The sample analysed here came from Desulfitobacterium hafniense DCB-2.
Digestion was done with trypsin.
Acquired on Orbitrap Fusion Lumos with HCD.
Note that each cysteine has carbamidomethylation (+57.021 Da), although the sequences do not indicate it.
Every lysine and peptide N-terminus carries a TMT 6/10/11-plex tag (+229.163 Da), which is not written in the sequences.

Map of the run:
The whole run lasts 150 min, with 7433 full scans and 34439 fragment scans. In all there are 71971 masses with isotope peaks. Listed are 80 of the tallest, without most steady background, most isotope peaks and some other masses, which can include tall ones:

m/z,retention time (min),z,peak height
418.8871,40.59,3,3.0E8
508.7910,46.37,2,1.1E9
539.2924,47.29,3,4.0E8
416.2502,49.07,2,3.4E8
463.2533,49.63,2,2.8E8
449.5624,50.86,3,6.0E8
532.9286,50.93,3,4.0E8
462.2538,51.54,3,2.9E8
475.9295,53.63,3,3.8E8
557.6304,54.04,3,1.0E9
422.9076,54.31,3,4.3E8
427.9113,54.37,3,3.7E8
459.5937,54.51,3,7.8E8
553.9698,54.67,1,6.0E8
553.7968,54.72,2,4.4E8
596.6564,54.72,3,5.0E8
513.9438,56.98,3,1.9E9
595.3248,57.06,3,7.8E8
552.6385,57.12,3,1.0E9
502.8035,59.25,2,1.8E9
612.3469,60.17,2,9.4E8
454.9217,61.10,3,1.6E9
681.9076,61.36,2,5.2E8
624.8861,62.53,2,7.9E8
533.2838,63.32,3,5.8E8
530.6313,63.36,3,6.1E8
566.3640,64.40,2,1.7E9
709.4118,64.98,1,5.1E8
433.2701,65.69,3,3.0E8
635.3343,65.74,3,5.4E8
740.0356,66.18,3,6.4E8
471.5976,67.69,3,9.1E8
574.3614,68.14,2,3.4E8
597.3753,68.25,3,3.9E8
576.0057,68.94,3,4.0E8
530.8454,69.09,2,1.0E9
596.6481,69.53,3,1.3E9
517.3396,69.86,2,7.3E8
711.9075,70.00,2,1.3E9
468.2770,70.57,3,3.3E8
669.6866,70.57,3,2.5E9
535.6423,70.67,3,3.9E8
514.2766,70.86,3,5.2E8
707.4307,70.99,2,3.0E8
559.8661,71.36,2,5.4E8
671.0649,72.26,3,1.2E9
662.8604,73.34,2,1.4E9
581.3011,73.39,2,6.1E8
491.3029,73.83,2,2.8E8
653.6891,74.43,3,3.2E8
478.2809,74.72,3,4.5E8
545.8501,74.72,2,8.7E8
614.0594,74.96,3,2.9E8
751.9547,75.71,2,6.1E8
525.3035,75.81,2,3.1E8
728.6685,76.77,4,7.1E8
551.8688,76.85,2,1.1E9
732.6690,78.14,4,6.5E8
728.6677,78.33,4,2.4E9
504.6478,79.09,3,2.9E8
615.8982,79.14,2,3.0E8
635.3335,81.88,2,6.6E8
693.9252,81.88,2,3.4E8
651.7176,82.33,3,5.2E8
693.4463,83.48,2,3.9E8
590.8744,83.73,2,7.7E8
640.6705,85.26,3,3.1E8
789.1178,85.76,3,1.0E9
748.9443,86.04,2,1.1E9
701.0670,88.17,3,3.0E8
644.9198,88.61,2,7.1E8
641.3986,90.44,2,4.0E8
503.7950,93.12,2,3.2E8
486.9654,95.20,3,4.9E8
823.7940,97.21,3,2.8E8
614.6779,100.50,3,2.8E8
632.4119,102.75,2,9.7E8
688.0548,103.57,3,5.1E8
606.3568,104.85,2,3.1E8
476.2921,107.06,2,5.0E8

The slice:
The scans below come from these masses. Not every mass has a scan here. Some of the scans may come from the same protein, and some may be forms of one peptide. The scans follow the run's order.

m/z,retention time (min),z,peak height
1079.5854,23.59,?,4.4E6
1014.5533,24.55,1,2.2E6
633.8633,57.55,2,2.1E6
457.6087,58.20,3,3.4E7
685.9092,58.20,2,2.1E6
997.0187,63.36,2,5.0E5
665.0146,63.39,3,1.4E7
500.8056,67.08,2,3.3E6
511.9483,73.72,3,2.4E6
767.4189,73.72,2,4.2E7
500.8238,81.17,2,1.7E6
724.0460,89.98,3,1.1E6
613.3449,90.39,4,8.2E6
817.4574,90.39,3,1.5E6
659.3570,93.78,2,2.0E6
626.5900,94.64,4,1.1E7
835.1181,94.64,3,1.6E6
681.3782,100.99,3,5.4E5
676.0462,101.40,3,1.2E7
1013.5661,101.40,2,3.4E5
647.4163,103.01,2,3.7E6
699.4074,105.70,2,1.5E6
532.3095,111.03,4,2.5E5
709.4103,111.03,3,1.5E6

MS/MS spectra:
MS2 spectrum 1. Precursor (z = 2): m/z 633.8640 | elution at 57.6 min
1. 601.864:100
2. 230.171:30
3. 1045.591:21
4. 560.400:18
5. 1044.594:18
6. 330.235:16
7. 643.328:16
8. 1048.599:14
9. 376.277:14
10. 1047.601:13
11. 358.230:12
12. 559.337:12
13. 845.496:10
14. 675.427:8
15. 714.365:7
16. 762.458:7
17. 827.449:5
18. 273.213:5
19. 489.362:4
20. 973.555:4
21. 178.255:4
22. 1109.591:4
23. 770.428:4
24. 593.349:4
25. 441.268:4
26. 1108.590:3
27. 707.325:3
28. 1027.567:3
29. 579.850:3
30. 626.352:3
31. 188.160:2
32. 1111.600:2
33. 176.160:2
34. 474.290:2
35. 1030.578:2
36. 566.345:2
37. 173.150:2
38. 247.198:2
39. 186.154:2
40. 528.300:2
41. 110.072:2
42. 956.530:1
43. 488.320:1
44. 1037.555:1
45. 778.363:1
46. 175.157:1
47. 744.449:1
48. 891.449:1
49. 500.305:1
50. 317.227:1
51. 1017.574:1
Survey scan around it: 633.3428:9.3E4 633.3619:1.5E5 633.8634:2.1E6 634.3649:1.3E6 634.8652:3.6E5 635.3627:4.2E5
Explained peaks: 230.171 [cleaved tag], 330.235 [a1], 358.230 [b1], 376.277 [y1], 441.268 [b2-64], 489.362 [y2], 528.300 [b3-64], 560.400 [y3], 601.864 [precursor-64(2+)], 643.328 [b4-64], 675.427 [y4], 707.325 [b4], 714.365 [b5-64], 744.449 [y5-18], 762.458 [y5], 778.363 [b5], 827.449 [b6-64], 845.496 [y6-64], 891.449 [b6]
Peptide call: QM[+15.9949]SDALK
Confidence in the match: 99%
Other candidates: -

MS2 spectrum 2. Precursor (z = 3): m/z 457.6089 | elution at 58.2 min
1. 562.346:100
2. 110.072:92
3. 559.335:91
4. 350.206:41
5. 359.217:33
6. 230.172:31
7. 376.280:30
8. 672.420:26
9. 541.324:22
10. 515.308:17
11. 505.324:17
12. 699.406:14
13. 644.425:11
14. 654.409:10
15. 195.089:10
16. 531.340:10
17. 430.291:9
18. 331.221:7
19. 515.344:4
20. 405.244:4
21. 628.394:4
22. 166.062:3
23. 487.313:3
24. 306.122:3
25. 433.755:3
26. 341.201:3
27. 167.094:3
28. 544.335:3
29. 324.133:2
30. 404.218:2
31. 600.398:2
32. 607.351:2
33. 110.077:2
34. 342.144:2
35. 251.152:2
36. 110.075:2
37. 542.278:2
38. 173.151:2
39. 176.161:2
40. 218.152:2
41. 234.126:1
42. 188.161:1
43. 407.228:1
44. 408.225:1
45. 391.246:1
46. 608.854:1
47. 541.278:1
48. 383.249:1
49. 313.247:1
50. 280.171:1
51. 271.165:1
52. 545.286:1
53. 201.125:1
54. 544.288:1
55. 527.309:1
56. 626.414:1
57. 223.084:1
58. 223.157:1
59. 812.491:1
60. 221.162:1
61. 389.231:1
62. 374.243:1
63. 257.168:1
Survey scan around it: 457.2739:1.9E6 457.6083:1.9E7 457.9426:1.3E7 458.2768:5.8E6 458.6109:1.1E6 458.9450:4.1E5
Explained peaks: 110.072 [imm H], 167.094 [HG-28 internal], 195.089 [HG internal], 201.125 [VT internal], 223.157 [IH-28 internal], 230.172 [cleaved tag], 251.152 [IH internal], 306.122 [HGE-18 internal], 324.133 [HGE internal], 331.221 [a1], 341.201 [y4-18(2+)], 350.206 [y4(2+)], 359.217 [b1], 376.280 [y1], 405.244 [b5(2+)], 430.291 [a2], 433.755 [b6(2+)], 487.313 [y2-18], 505.324 [y2], 531.340 [a3], 541.324 [b3-18], 544.335 [y3-18], 559.335 [b3], 562.346 [y3], 644.425 [a4], 654.409 [b4-18], 672.420 [b4], 699.406 [y4], 812.491 [y5]
Peptide call: EVTIHGEK
Confidence in the match: 99%
Other candidates: -

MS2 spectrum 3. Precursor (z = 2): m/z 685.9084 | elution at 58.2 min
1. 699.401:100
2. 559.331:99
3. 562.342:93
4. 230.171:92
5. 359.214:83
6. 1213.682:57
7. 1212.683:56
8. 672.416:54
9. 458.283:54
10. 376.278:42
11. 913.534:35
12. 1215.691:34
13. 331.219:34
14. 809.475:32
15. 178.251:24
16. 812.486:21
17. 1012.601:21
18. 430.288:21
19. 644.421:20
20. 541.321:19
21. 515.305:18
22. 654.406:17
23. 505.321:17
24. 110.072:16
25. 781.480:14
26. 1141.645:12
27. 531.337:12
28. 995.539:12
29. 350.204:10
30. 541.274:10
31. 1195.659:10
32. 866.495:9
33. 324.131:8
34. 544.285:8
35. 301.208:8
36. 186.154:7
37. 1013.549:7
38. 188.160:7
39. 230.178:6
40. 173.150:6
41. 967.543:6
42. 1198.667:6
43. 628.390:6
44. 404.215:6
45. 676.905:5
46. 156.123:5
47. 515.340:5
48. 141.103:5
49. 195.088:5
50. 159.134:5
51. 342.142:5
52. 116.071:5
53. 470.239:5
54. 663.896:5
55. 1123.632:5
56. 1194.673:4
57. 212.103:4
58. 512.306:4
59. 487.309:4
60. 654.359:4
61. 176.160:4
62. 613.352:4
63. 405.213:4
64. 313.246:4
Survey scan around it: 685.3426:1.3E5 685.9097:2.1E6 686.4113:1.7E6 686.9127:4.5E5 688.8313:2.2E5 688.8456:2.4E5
The same neutral mass as scan 2, at another charge and at about the same time. The peaks in common include scan 2's b3, b4, y1, y2, y3, y4, y4(2+) and y5.
Explained peaks: 110.072 [imm H], 195.088 [HG internal], 230.171 [cleaved tag], 324.131 [HGE internal], 331.219 [a1], 350.204 [y4(2+)], 359.214 [b1], 376.278 [y1], 430.288 [a2], 458.283 [b2], 487.309 [y2-18], 505.321 [y2], 531.337 [a3], 541.321 [b3-18], 559.331 [b3], 562.342 [y3], 644.421 [a4], 654.406 [b4-18], 672.416 [b4], 676.905 [precursor-18(2+)], 699.401 [y4], 781.480 [a5], 809.475 [b5], 812.486 [y5], 866.495 [b6], 913.534 [y6], 967.543 [a7], 995.539 [b7], 1012.601 [y7]
Peptide call: EVTIHGEK
Confidence in the match: 99%
Other candidates: -

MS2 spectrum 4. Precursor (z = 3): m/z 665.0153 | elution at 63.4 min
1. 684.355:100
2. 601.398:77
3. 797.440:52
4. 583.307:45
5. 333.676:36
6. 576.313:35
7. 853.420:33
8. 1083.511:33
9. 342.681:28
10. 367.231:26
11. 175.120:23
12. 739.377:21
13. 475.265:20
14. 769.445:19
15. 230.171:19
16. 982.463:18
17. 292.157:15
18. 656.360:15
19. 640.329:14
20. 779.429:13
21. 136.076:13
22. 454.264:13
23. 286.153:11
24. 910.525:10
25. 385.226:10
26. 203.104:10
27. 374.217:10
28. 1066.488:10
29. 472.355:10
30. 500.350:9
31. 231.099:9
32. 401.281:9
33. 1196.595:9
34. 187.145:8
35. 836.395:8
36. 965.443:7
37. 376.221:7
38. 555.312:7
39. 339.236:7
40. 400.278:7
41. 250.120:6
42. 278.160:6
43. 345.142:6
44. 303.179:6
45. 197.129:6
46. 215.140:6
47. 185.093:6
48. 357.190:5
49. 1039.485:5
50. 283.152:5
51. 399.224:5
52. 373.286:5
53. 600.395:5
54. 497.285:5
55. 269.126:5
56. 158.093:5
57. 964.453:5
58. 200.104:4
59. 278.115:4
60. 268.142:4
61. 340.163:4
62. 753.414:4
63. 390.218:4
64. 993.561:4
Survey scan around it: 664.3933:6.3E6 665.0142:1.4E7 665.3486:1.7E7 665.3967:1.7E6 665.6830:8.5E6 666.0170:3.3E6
Explained peaks: 136.076 [imm Y], 158.093 [y1-17], 175.120 [y1], 185.093 [TT-18 internal], 187.145 [TI-28 internal], 197.129 [TI-18 internal], 200.104 [AQ internal], 203.104 [TT internal], 215.140 [TI internal], 230.171 [cleaved tag], 231.099 [ET internal], 250.120 [NY-28 internal], 278.115 [NY internal], 283.152 [b3-18(2+)], 286.153 [y2-17], 292.157 [b3(2+)], 303.179 [y2], 333.676 [b4-18(2+)], 339.236 [a1], 342.681 [b4(2+)], 345.142 [TEN internal], 357.190 [y3-17], 367.231 [b1], 374.217 [y3], 390.218 [b5-18(2+)], 399.224 [b5(2+)], 454.264 [b2], 475.265 [y4], 497.285 [b7-18(2+)], 555.312 [a3], 576.313 [y5], 583.307 [b3], 656.360 [a4], 684.355 [b4], 739.377 [y6], 769.445 [a5], 779.429 [b5-18], 797.440 [b5], 836.395 [y7-17], 853.420 [y7], 910.525 [b6], 964.453 [y8-18], 965.443 [y8-17], 982.463 [y8], 993.561 [b7-18], 1066.488 [y9-17], 1083.511 [y9], 1196.595 [y10]
Peptide call: HSETIITENYTTAQR
Confidence in the match: 99%
Other candidates: -

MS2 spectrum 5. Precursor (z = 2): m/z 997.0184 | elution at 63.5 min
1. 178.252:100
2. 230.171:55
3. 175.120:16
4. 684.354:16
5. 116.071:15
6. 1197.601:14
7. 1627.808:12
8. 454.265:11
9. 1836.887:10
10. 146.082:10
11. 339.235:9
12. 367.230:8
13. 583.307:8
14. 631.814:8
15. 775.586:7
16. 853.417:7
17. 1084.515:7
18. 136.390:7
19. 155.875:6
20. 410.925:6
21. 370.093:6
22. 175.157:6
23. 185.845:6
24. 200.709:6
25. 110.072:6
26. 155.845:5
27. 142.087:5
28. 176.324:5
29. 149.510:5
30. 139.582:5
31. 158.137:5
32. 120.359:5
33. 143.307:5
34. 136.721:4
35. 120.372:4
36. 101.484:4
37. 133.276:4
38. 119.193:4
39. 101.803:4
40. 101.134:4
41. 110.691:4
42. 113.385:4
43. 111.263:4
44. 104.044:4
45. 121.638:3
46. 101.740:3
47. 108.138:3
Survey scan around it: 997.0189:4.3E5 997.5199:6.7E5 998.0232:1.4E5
The same neutral mass as scan 4, in a different charge state and at about the same time. The peaks in common include that scan's b1, b2, b3, b4, y1 and y7.
Explained peaks: 110.072 [imm H], 175.120 [y1], 230.171 [cleaved tag], 339.235 [a1], 367.230 [b1], 454.265 [b2], 583.307 [b3], 684.354 [b4], 853.417 [y7]
Peptide call: HSETIITENYTTAQR
Confidence in the match: 90%
Other candidates: -

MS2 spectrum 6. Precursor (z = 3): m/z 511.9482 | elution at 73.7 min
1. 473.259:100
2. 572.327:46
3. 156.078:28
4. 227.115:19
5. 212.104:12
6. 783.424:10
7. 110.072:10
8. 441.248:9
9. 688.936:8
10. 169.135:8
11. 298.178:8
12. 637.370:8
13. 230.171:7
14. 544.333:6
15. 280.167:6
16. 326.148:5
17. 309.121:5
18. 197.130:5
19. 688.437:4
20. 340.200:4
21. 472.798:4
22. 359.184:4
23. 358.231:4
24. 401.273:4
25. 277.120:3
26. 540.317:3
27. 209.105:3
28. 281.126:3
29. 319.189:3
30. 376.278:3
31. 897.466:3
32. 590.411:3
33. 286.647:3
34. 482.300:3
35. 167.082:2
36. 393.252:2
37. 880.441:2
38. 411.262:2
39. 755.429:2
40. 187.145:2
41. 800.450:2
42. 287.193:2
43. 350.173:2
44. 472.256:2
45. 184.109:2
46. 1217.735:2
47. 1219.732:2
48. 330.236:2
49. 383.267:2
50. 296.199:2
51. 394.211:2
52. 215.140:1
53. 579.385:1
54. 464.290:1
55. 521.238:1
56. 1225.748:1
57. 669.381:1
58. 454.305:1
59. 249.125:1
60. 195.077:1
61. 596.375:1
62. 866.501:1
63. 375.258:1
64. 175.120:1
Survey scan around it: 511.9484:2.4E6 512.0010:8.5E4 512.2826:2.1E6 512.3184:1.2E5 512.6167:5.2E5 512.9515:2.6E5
Explained peaks: 110.072 [imm H], 156.078 [y1], 169.135 [VP-28 internal], 184.109 [PN-28 internal], 187.145 [TI-28 internal], 197.130 [VP internal], 209.105 [y2-18], 212.104 [PN internal], 215.140 [TI internal], 227.115 [y2], 230.171 [cleaved tag], 280.167 [PVT-18 internal], 287.193 [b1], 298.178 [PVT internal], 319.189 [y6(2+)], 326.148 [PNN internal], 330.236 [a2], 340.200 [y3], 358.231 [b2], 411.262 [PVTI internal], 441.248 [y4], 473.259 [b3], 482.300 [PVTIA internal], 540.317 [y5], 544.333 [a4], 572.327 [b4], 637.370 [y6], 669.381 [b5], 755.429 [a6], 783.424 [b6], 880.441 [b7-17], 897.466 [b7]
Peptide call: GADVPNNPVTIAH
Confidence in the match: 99%
Other candidates: -

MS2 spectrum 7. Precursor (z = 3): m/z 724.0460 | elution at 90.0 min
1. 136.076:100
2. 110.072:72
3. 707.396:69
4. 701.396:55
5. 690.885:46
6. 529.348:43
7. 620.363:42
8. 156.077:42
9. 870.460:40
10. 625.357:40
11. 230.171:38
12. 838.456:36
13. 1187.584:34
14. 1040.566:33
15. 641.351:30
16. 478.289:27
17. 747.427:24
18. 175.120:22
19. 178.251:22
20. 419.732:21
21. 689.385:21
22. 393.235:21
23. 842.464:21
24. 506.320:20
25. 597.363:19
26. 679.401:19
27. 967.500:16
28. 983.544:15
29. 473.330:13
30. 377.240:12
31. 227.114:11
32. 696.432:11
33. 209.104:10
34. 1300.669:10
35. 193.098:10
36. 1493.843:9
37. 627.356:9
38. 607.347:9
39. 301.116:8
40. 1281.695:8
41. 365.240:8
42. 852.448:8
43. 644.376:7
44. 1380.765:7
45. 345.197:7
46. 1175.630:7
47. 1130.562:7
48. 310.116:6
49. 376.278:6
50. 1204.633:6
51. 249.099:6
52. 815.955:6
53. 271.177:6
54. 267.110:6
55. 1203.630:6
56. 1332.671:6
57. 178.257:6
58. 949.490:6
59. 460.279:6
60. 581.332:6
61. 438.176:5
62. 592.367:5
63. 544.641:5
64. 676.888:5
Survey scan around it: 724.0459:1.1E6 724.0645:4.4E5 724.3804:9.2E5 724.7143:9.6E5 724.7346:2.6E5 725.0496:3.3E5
Explained peaks: 110.072 [imm H], 136.076 [imm Y], 175.120 [y1], 230.171 [cleaved tag], 249.099 [EH-18 internal], 267.110 [EH internal], 271.177 [y2-17], 301.116 [GDQ internal], 310.116 [HGD internal], 365.240 [a1], 393.235 [b1], 419.732 [y7(2+)], 438.176 [HGDQ internal], 506.320 [b2], 529.348 [y4], 592.367 [a3], 620.363 [b3], 644.376 [y5], 679.401 [a4], 689.385 [b4-18], 701.396 [y6], 707.396 [b4], 838.456 [y7], 842.464 [a5], 852.448 [b5-18], 870.460 [b5], 949.490 [y8-18], 967.500 [y8], 983.544 [b6], 1040.566 [b7], 1130.562 [y9], 1175.630 [a8], 1187.584 [y10], 1203.630 [b8], 1204.633 [b8 iso1], 1300.669 [y11], 1332.671 [b9]
Peptide call: YINSYLGYEHGDQLLR
Confidence in the match: 99%
Other candidates: -

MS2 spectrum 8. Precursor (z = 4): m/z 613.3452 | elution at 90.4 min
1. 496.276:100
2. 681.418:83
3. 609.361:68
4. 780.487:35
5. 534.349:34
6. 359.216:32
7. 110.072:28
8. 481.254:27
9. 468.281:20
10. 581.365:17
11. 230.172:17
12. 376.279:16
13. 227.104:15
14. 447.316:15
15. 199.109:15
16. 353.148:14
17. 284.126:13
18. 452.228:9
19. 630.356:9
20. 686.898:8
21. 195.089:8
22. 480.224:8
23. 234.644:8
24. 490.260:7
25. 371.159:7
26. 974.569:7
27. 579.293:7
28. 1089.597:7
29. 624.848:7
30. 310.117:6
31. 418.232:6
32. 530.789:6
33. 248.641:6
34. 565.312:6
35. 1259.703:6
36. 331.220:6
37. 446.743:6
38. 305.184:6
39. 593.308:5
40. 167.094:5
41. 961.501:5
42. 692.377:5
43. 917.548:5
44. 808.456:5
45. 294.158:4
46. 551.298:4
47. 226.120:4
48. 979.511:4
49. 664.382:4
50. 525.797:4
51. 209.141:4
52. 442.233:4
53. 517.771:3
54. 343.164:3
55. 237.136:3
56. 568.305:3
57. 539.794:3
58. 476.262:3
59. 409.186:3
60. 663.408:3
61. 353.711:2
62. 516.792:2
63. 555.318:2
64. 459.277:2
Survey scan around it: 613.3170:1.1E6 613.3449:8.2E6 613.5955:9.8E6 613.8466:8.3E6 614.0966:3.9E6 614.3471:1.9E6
Explained peaks: 110.072 [imm H], 167.094 [GH-28 internal], 195.089 [GH internal], 199.109 [PE-28 internal], 209.141 [HV-28 internal], 227.104 [PE internal], 230.172 [cleaved tag], 237.136 [HV internal], 248.641 [b2(2+)], 284.126 [PEG internal], 294.158 [GHV internal], 305.184 [b3(2+)], 310.117 [DGH internal], 331.220 [a1], 343.164 [GLDG internal], 353.711 [b4(2+)], 359.216 [b1], 371.159 [PEGS internal], 376.279 [y1], 409.186 [DGHV internal], 418.232 [b5(2+)], 446.743 [b6(2+)], 447.316 [y2], 459.277 [y6(2+)], 468.281 [a2], 481.254 [b7-18(2+)], 490.260 [b7(2+)], 496.276 [b2], 530.789 [b8-18(2+)], 534.349 [y3], 539.794 [b8(2+)], 581.365 [a3], 609.361 [b3], 624.848 [b10(2+)], 630.356 [y10(2+)], 663.408 [y4-18], 681.418 [y4], 686.898 [y11(2+)], 780.487 [y5], 808.456 [y14(2+)], 917.548 [y6], 961.501 [b7-18], 974.569 [y7], 979.511 [b7], 1089.597 [y8], 1259.703 [y10]
Peptide call: EHLPEGSVLGLDGHVFSAK
Confidence in the match: 99%
Other candidates: -

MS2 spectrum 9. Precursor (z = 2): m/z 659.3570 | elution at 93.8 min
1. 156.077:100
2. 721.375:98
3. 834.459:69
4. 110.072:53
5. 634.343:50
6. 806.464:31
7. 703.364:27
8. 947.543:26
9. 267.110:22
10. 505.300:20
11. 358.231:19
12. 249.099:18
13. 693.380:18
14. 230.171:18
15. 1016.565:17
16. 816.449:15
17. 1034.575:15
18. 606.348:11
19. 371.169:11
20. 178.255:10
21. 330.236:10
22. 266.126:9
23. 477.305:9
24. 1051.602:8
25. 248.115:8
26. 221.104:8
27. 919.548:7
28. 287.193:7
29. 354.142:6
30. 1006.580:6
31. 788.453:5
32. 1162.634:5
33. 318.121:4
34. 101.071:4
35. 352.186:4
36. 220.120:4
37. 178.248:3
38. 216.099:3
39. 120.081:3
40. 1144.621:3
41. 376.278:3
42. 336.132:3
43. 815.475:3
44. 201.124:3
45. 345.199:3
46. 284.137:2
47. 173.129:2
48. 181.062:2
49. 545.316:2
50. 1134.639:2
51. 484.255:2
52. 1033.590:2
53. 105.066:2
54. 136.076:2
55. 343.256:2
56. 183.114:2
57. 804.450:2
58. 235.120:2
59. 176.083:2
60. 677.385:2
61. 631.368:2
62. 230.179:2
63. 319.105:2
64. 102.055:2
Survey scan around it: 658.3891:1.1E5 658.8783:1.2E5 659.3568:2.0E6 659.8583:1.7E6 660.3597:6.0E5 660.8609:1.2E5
Explained peaks: 101.071 [imm Q], 102.055 [imm E], 110.072 [imm H], 120.081 [imm F], 156.077 [y1], 173.129 [SL-28 internal], 183.114 [SL-18 internal], 201.124 [SL internal], 216.099 [SQ internal], 230.171 [cleaved tag], 266.126 [y2-18], 267.110 [y2-17], 284.137 [y2], 287.193 [b1], 330.236 [a2], 354.142 [y3-17], 358.231 [b2], 371.169 [y3], 477.305 [a3], 484.255 [y4], 505.300 [b3], 606.348 [a4], 634.343 [b4], 693.380 [a5], 703.364 [b5-18], 721.375 [b5], 806.464 [a6], 816.449 [b6-18], 834.459 [b6], 919.548 [a7], 947.543 [b7], 1006.580 [a8], 1016.565 [b8-18], 1034.575 [b8], 1134.639 [a9], 1144.621 [b9-18], 1162.634 [b9]
Peptide call: GAFESLLSQH
Confidence in the match: 99%
Other candidates: -

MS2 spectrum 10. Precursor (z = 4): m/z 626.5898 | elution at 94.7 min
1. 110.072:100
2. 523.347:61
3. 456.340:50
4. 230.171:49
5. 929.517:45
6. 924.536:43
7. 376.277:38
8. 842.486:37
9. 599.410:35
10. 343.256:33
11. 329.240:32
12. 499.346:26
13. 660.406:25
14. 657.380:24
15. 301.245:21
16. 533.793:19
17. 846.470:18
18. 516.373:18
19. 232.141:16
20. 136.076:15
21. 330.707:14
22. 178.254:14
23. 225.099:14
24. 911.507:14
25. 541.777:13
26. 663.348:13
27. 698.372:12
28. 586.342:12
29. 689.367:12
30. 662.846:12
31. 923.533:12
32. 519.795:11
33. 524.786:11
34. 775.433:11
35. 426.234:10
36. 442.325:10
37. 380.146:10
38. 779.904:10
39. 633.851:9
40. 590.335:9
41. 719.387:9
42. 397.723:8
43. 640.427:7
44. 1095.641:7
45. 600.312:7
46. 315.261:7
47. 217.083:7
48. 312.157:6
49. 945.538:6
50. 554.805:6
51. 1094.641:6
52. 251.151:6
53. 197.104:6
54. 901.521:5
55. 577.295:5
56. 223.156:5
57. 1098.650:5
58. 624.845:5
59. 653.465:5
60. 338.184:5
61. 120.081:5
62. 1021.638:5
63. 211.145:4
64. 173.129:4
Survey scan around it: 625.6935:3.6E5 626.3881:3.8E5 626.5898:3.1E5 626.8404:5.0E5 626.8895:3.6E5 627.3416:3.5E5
Explained peaks: 110.072 [imm H], 120.081 [imm F], 136.076 [imm Y], 197.104 [SH-28 internal], 211.145 [IP internal], 217.083 [SE internal], 223.156 [HL-28 internal], 225.099 [SH internal], 230.171 [cleaved tag], 251.151 [HL internal], 315.261 [a1], 330.707 [y3(2+)], 338.184 [SHL internal], 343.256 [b1], 376.277 [y1], 380.146 [SEY internal], 456.340 [b2], 523.347 [y2], 524.786 [b8-18(2+)], 533.793 [b8(2+)], 554.805 [y7(2+)], 590.335 [b9(2+)], 624.845 [b10-18(2+)], 633.851 [b10(2+)], 640.427 [b4], 660.406 [y3], 662.846 [y9(2+)], 663.348 [y9(2+) iso1], 689.367 [b11-18(2+)], 698.372 [b11(2+)], 719.387 [y10(2+)], 775.433 [y4], 779.904 [b12(2+)], 842.486 [b6], 846.470 [y5], 901.521 [a7], 911.507 [b7-18], 929.517 [b7], 945.538 [y6]
Peptide call: IIPSSDSHLSEYVADHFK
Confidence in the match: 99%
Other candidates: -

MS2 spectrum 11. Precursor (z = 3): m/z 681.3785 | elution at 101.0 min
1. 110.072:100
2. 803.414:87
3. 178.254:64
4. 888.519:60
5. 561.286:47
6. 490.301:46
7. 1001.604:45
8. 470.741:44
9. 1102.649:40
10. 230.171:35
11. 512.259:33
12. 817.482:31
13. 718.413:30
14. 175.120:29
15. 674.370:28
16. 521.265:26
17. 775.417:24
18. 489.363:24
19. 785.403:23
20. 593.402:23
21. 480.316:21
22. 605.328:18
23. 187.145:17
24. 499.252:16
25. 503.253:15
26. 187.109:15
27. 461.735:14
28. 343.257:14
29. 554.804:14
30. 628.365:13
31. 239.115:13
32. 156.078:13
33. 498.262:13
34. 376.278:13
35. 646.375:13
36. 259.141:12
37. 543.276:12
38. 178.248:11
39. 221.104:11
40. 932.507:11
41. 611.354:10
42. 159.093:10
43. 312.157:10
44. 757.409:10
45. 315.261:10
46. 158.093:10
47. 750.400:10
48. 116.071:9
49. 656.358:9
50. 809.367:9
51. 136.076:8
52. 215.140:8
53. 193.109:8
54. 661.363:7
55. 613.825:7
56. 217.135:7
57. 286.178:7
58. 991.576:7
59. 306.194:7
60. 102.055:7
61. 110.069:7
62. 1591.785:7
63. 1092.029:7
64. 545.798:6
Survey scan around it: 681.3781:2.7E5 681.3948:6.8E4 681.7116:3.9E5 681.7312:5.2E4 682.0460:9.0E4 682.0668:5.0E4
Explained peaks: -
Peptide call: unassigned

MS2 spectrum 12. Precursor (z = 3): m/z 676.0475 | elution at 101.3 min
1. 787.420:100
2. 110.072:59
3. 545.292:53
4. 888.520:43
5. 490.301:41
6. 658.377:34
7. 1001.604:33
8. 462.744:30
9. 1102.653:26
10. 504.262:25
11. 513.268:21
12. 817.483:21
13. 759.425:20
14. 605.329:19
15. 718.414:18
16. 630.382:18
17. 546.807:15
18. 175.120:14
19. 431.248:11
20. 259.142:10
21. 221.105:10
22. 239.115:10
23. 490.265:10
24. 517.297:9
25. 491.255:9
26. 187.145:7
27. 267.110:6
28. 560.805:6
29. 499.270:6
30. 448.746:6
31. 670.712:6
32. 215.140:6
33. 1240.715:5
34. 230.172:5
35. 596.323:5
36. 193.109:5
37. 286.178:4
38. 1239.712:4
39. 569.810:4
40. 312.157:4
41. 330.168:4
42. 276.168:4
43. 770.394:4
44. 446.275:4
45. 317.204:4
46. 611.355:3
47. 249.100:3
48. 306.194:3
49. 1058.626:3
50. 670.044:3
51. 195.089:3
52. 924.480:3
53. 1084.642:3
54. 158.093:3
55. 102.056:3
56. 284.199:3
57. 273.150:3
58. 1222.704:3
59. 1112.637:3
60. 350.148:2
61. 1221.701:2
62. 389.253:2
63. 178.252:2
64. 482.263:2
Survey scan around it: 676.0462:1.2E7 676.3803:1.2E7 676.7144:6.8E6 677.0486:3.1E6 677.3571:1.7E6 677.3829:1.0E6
Explained peaks: 102.056 [imm E], 110.072 [imm H], 158.093 [y1-17], 175.120 [y1], 187.145 [TL-28 internal], 215.140 [TL internal], 221.105 [HT-18 internal], 230.172 [cleaved tag], 239.115 [HT internal], 249.100 [EH-18 internal], 259.142 [y2-17], 267.110 [EH internal], 276.168 [y2], 284.199 [LAV internal], 286.178 [TLA internal], 312.157 [IDT-18 internal], 317.204 [b1], 330.168 [IDT internal], 389.253 [y3], 431.248 [b2], 462.744 [b6(2+)], 490.301 [y4], 504.262 [b7-18(2+)], 513.268 [b7(2+)], 517.297 [a3], 545.292 [b3], 560.805 [b8-18(2+)], 569.810 [b8(2+)], 596.323 [b9-18(2+)], 605.329 [y5], 611.355 [y11-18(2+)], 630.382 [a4], 658.377 [b4], 670.044 [precursor-18(3+)], 718.414 [y6], 759.425 [a5], 770.394 [b5-17], 787.420 [b5], 817.483 [y7], 888.520 [y8], 924.480 [b6], 1001.604 [y9], 1084.642 [y10-18], 1102.653 [y10], 1221.701 [y11-18], 1222.704 [y11-18 iso1], 1239.712 [y11], 1240.715 [y11 iso1]
Peptide call: SNNLEHTLAVIDTITR
Confidence in the match: 99%
Other candidates: -

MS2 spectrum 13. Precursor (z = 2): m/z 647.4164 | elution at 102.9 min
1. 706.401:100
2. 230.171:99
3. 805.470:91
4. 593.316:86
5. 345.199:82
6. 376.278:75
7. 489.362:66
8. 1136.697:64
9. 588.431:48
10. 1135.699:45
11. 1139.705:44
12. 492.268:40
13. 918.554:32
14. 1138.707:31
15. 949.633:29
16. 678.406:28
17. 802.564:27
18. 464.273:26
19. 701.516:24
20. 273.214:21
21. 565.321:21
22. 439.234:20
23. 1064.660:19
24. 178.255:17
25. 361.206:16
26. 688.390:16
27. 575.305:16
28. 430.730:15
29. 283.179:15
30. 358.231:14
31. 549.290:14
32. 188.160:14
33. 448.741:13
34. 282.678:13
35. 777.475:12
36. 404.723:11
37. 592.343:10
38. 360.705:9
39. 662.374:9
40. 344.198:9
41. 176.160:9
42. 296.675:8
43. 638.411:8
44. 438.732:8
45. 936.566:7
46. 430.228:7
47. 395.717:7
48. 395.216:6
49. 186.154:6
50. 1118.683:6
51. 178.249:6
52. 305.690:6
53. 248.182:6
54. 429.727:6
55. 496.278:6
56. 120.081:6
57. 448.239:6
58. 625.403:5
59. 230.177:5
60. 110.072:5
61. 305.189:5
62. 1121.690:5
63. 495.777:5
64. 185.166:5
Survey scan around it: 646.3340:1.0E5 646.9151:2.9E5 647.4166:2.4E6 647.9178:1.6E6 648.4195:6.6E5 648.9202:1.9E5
Explained peaks: 120.081 [imm F], 230.171 [cleaved tag], 345.199 [b1], 376.278 [y1], 464.273 [a2], 489.362 [y2], 492.268 [b2], 565.321 [a3], 575.305 [b3-18], 588.431 [y3], 593.316 [b3], 638.411 [precursor-18(2+)], 678.406 [a4], 688.390 [b4-18], 701.516 [y4], 706.401 [b4], 777.475 [a5], 802.564 [y5], 805.470 [b5], 918.554 [b6], 949.633 [y6]
Peptide call: DFTLVLK
Confidence in the match: 99%
Other candidates: -

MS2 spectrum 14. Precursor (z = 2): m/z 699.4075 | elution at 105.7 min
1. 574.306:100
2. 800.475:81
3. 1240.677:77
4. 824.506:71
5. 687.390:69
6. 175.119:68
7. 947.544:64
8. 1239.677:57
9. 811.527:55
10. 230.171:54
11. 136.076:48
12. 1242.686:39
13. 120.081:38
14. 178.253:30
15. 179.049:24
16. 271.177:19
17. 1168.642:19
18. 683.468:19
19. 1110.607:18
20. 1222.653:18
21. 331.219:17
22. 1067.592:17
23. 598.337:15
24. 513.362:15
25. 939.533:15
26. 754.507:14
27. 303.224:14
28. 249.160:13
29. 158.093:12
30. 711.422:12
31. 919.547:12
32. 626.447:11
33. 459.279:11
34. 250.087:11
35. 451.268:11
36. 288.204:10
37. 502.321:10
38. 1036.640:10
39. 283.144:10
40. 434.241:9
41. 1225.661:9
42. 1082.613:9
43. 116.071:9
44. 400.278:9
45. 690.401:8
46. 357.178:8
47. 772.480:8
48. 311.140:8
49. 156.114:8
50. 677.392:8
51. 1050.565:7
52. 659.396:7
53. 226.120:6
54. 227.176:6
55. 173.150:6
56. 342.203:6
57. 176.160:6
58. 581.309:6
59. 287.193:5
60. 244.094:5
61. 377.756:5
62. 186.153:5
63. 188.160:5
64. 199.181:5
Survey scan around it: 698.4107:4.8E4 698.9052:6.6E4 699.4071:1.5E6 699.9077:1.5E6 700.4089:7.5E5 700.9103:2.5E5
Explained peaks: 120.081 [imm F], 136.076 [imm Y], 158.093 [y1-17], 175.119 [y1], 199.181 [LL-28 internal], 227.176 [LL internal], 230.171 [cleaved tag], 244.094 [QD internal], 271.177 [y2-17], 283.144 [FY-28 internal], 288.204 [y2], 303.224 [a1], 311.140 [FY internal], 331.219 [b1], 342.203 [DLL internal], 357.178 [QDL internal], 434.241 [y3-17], 451.268 [y3], 459.279 [b2], 574.306 [b3], 581.309 [y4-17], 598.337 [y4], 659.396 [a4], 687.390 [b4], 690.401 [precursor-18(2+)], 711.422 [y5], 772.480 [a5], 800.475 [b5], 824.506 [y6], 919.547 [a6], 939.533 [y7], 947.544 [b6], 1050.565 [y8-17], 1067.592 [y8], 1082.613 [a7], 1110.607 [b7]
Peptide call: TQDLLFYIR
Confidence in the match: 99%
Other candidates: -

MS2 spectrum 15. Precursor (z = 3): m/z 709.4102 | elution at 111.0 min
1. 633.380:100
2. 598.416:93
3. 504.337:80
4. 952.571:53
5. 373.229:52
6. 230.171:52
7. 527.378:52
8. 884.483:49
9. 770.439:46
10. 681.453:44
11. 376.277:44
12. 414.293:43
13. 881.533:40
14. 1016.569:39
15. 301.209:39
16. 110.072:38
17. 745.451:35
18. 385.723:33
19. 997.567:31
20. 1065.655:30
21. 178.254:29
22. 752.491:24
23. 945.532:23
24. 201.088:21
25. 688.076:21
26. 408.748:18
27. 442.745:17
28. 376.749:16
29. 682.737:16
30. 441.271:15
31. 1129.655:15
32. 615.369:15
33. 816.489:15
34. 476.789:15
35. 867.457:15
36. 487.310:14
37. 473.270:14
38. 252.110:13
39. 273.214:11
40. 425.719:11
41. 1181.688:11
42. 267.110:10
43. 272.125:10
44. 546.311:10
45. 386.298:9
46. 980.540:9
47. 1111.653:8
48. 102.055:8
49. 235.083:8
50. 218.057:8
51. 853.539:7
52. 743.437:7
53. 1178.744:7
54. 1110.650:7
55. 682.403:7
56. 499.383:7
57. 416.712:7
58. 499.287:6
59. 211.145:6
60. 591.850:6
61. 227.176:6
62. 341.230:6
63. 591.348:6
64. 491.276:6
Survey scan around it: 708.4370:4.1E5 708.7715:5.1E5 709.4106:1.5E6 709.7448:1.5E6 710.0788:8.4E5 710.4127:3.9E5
Explained peaks: 102.055 [imm E], 110.072 [imm H], 201.088 [AE internal], 227.176 [LL internal], 230.171 [cleaved tag], 252.110 [NH internal], 267.110 [HE internal], 272.125 [AEA internal], 273.214 [a1], 301.209 [b1], 376.277 [y1], 385.723 [y4(2+)], 386.298 [a2], 414.293 [b2], 442.745 [y5(2+)], 487.310 [y2-17], 499.287 [y6(2+)], 499.383 [a3], 504.337 [y2], 527.378 [b3], 591.348 [y8(2+)], 591.850 [y8(2+) iso1], 598.416 [b4], 615.369 [y3-18], 633.380 [y3], 681.453 [b5-64], 688.076 [precursor-64(3+)], 745.451 [b5], 752.491 [b6-64], 770.439 [y4], 816.489 [b6], 867.457 [y5-17], 881.533 [b7-64], 884.483 [y5], 945.532 [b7], 952.571 [b8-64], 980.540 [y6-17], 997.567 [y6], 1016.569 [b8], 1065.655 [b9-64], 1110.650 [y7], 1111.653 [b9-18], 1129.655 [b9], 1178.744 [b10-64], 1181.688 [y8]
Peptide call: ALLAM[+15.9949]AEALLNHEQK
Confidence in the match: 99%
Other candidates: -

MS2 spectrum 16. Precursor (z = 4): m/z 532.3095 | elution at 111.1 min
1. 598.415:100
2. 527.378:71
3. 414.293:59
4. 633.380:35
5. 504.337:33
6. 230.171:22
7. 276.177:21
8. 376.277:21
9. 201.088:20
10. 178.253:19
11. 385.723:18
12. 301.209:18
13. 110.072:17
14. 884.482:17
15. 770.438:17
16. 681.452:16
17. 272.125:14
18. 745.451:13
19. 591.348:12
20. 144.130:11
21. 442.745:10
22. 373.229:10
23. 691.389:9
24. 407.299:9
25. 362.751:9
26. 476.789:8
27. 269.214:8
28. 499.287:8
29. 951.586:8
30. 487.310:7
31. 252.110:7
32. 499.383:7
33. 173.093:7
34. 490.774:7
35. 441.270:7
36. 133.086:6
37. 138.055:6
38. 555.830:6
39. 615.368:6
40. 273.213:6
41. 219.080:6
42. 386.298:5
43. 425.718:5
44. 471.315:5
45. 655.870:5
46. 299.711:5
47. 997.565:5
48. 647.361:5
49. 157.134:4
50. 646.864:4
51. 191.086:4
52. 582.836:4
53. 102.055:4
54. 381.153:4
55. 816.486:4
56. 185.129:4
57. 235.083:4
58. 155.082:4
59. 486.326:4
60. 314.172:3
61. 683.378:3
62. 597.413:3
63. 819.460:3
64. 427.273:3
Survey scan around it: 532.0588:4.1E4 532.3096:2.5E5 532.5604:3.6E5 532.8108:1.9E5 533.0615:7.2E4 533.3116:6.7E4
Same neutral mass as scan 15, in a different charge state and at about the same time. The peaks in common include scan 15's y3, y4, y4(2+), y5, y5(2+), y6, y6(2+) and y8(2+).
Explained peaks: 102.055 [imm E], 110.072 [imm H], 157.134 [LA-28 internal], 173.093 [AE-28 internal], 185.129 [LA internal], 191.086 [AM[+15.9949]-28 internal], 201.088 [AE internal], 219.080 [AM[+15.9949] internal], 230.171 [cleaved tag], 252.110 [NH internal], 272.125 [AEA internal], 273.213 [a1], 301.209 [b1], 314.172 [EAL internal], 376.277 [y1], 381.153 [NHE internal], 385.723 [y4(2+)], 386.298 [a2], 414.293 [b2], 442.745 [y5(2+)], 486.326 [y2-18], 487.310 [y2-17], 490.774 [y6-17(2+)], 499.287 [y6(2+)], 499.383 [a3], 504.337 [y2], 527.378 [b3], 555.830 [y7(2+)], 582.836 [y8-17(2+)], 591.348 [y8(2+)], 598.415 [b4], 615.368 [y3-18], 633.380 [y3], 646.864 [y9-18(2+)], 647.361 [y9-17(2+)], 655.870 [y9(2+)], 681.452 [b5-64], 691.389 [y10(2+)], 745.451 [b5], 770.438 [y4], 816.486 [b6], 884.482 [y5], 997.565 [y6]
Peptide call: ALLAM[+15.9949]AEALLNHEQK
Confidence in the match: 99%
Other candidates: -

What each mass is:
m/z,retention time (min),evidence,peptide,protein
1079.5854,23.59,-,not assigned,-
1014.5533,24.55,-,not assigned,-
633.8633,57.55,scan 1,QM[+15.9949]SDALK,proA
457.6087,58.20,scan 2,EVTIHGEK,Beta-lactamase domain protein (B8FX93)
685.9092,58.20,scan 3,EVTIHGEK,Beta-lactamase domain protein (B8FX93)
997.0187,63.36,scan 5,HSETIITENYTTAQR,proA
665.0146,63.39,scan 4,HSETIITENYTTAQR,proA
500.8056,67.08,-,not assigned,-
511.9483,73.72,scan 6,GADVPNNPVTIAH,Peptidase M24 (B8FWU0)
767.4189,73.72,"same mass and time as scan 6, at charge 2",GADVPNNPVTIAH,Peptidase M24 (B8FWU0)
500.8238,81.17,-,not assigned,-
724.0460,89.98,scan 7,YINSYLGYEHGDQLLR,Diguanylate cyclase/phosphodiesterase with PAS/PAC sensor(S) (B8FWP7)
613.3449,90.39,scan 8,EHLPEGSVLGLDGHVFSAK,Peptidase M24 (B8FWU0)
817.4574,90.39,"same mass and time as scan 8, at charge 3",EHLPEGSVLGLDGHVFSAK,Peptidase M24 (B8FWU0)
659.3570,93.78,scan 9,GAFESLLSQH,Diguanylate cyclase/phosphodiesterase with PAS/PAC sensor(S) (B8FWP7)
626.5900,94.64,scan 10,IIPSSDSHLSEYVADHFK,Peptidase M24 (B8FWU0)
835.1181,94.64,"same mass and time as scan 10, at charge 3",IIPSSDSHLSEYVADHFK,Peptidase M24 (B8FWU0)
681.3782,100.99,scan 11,not assigned,-
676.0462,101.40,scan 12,SNNLEHTLAVIDTITR,Beta-lactamase domain protein (B8FX93)
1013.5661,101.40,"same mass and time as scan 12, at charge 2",SNNLEHTLAVIDTITR,Beta-lactamase domain protein (B8FX93)
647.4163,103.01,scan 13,DFTLVLK,Peptidase M24 (B8FWU0)
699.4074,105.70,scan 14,TQDLLFYIR,Beta-lactamase domain protein (B8FX93)
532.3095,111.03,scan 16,ALLAM[+15.9949]AEALLNHEQK,proA
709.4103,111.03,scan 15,ALLAM[+15.9949]AEALLNHEQK,proA

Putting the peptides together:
- Scans 1, 4, 5, 15 and 16: 3 peptides of Gamma-glutamyl phosphate reductase (proA, B8FUB6). These scans cover residues 32-46, 80-86 and 340-354 of its 417 residues.
- Scans 2, 3, 12 and 14: 3 peptides of Beta-lactamase domain protein (Dhaf_2788, B8FX93). These scans cover residues 253-261, 384-391 and 544-559 of its 570 residues.
- Scans 6, 8, 10 and 13: 4 peptides of Peptidase M24 (Dhaf_4587, B8FWU0). These scans cover residues 23-40, 102-120, 204-216 and 423-429 of its 590 residues.
- Scans 7 and 9: 2 peptides of Diguanylate cyclase/phosphodiesterase with PAS/PAC sensor(S) (Dhaf_4544, B8FWP7). These scans cover residues 171-180 and 202-217 of its 596 residues.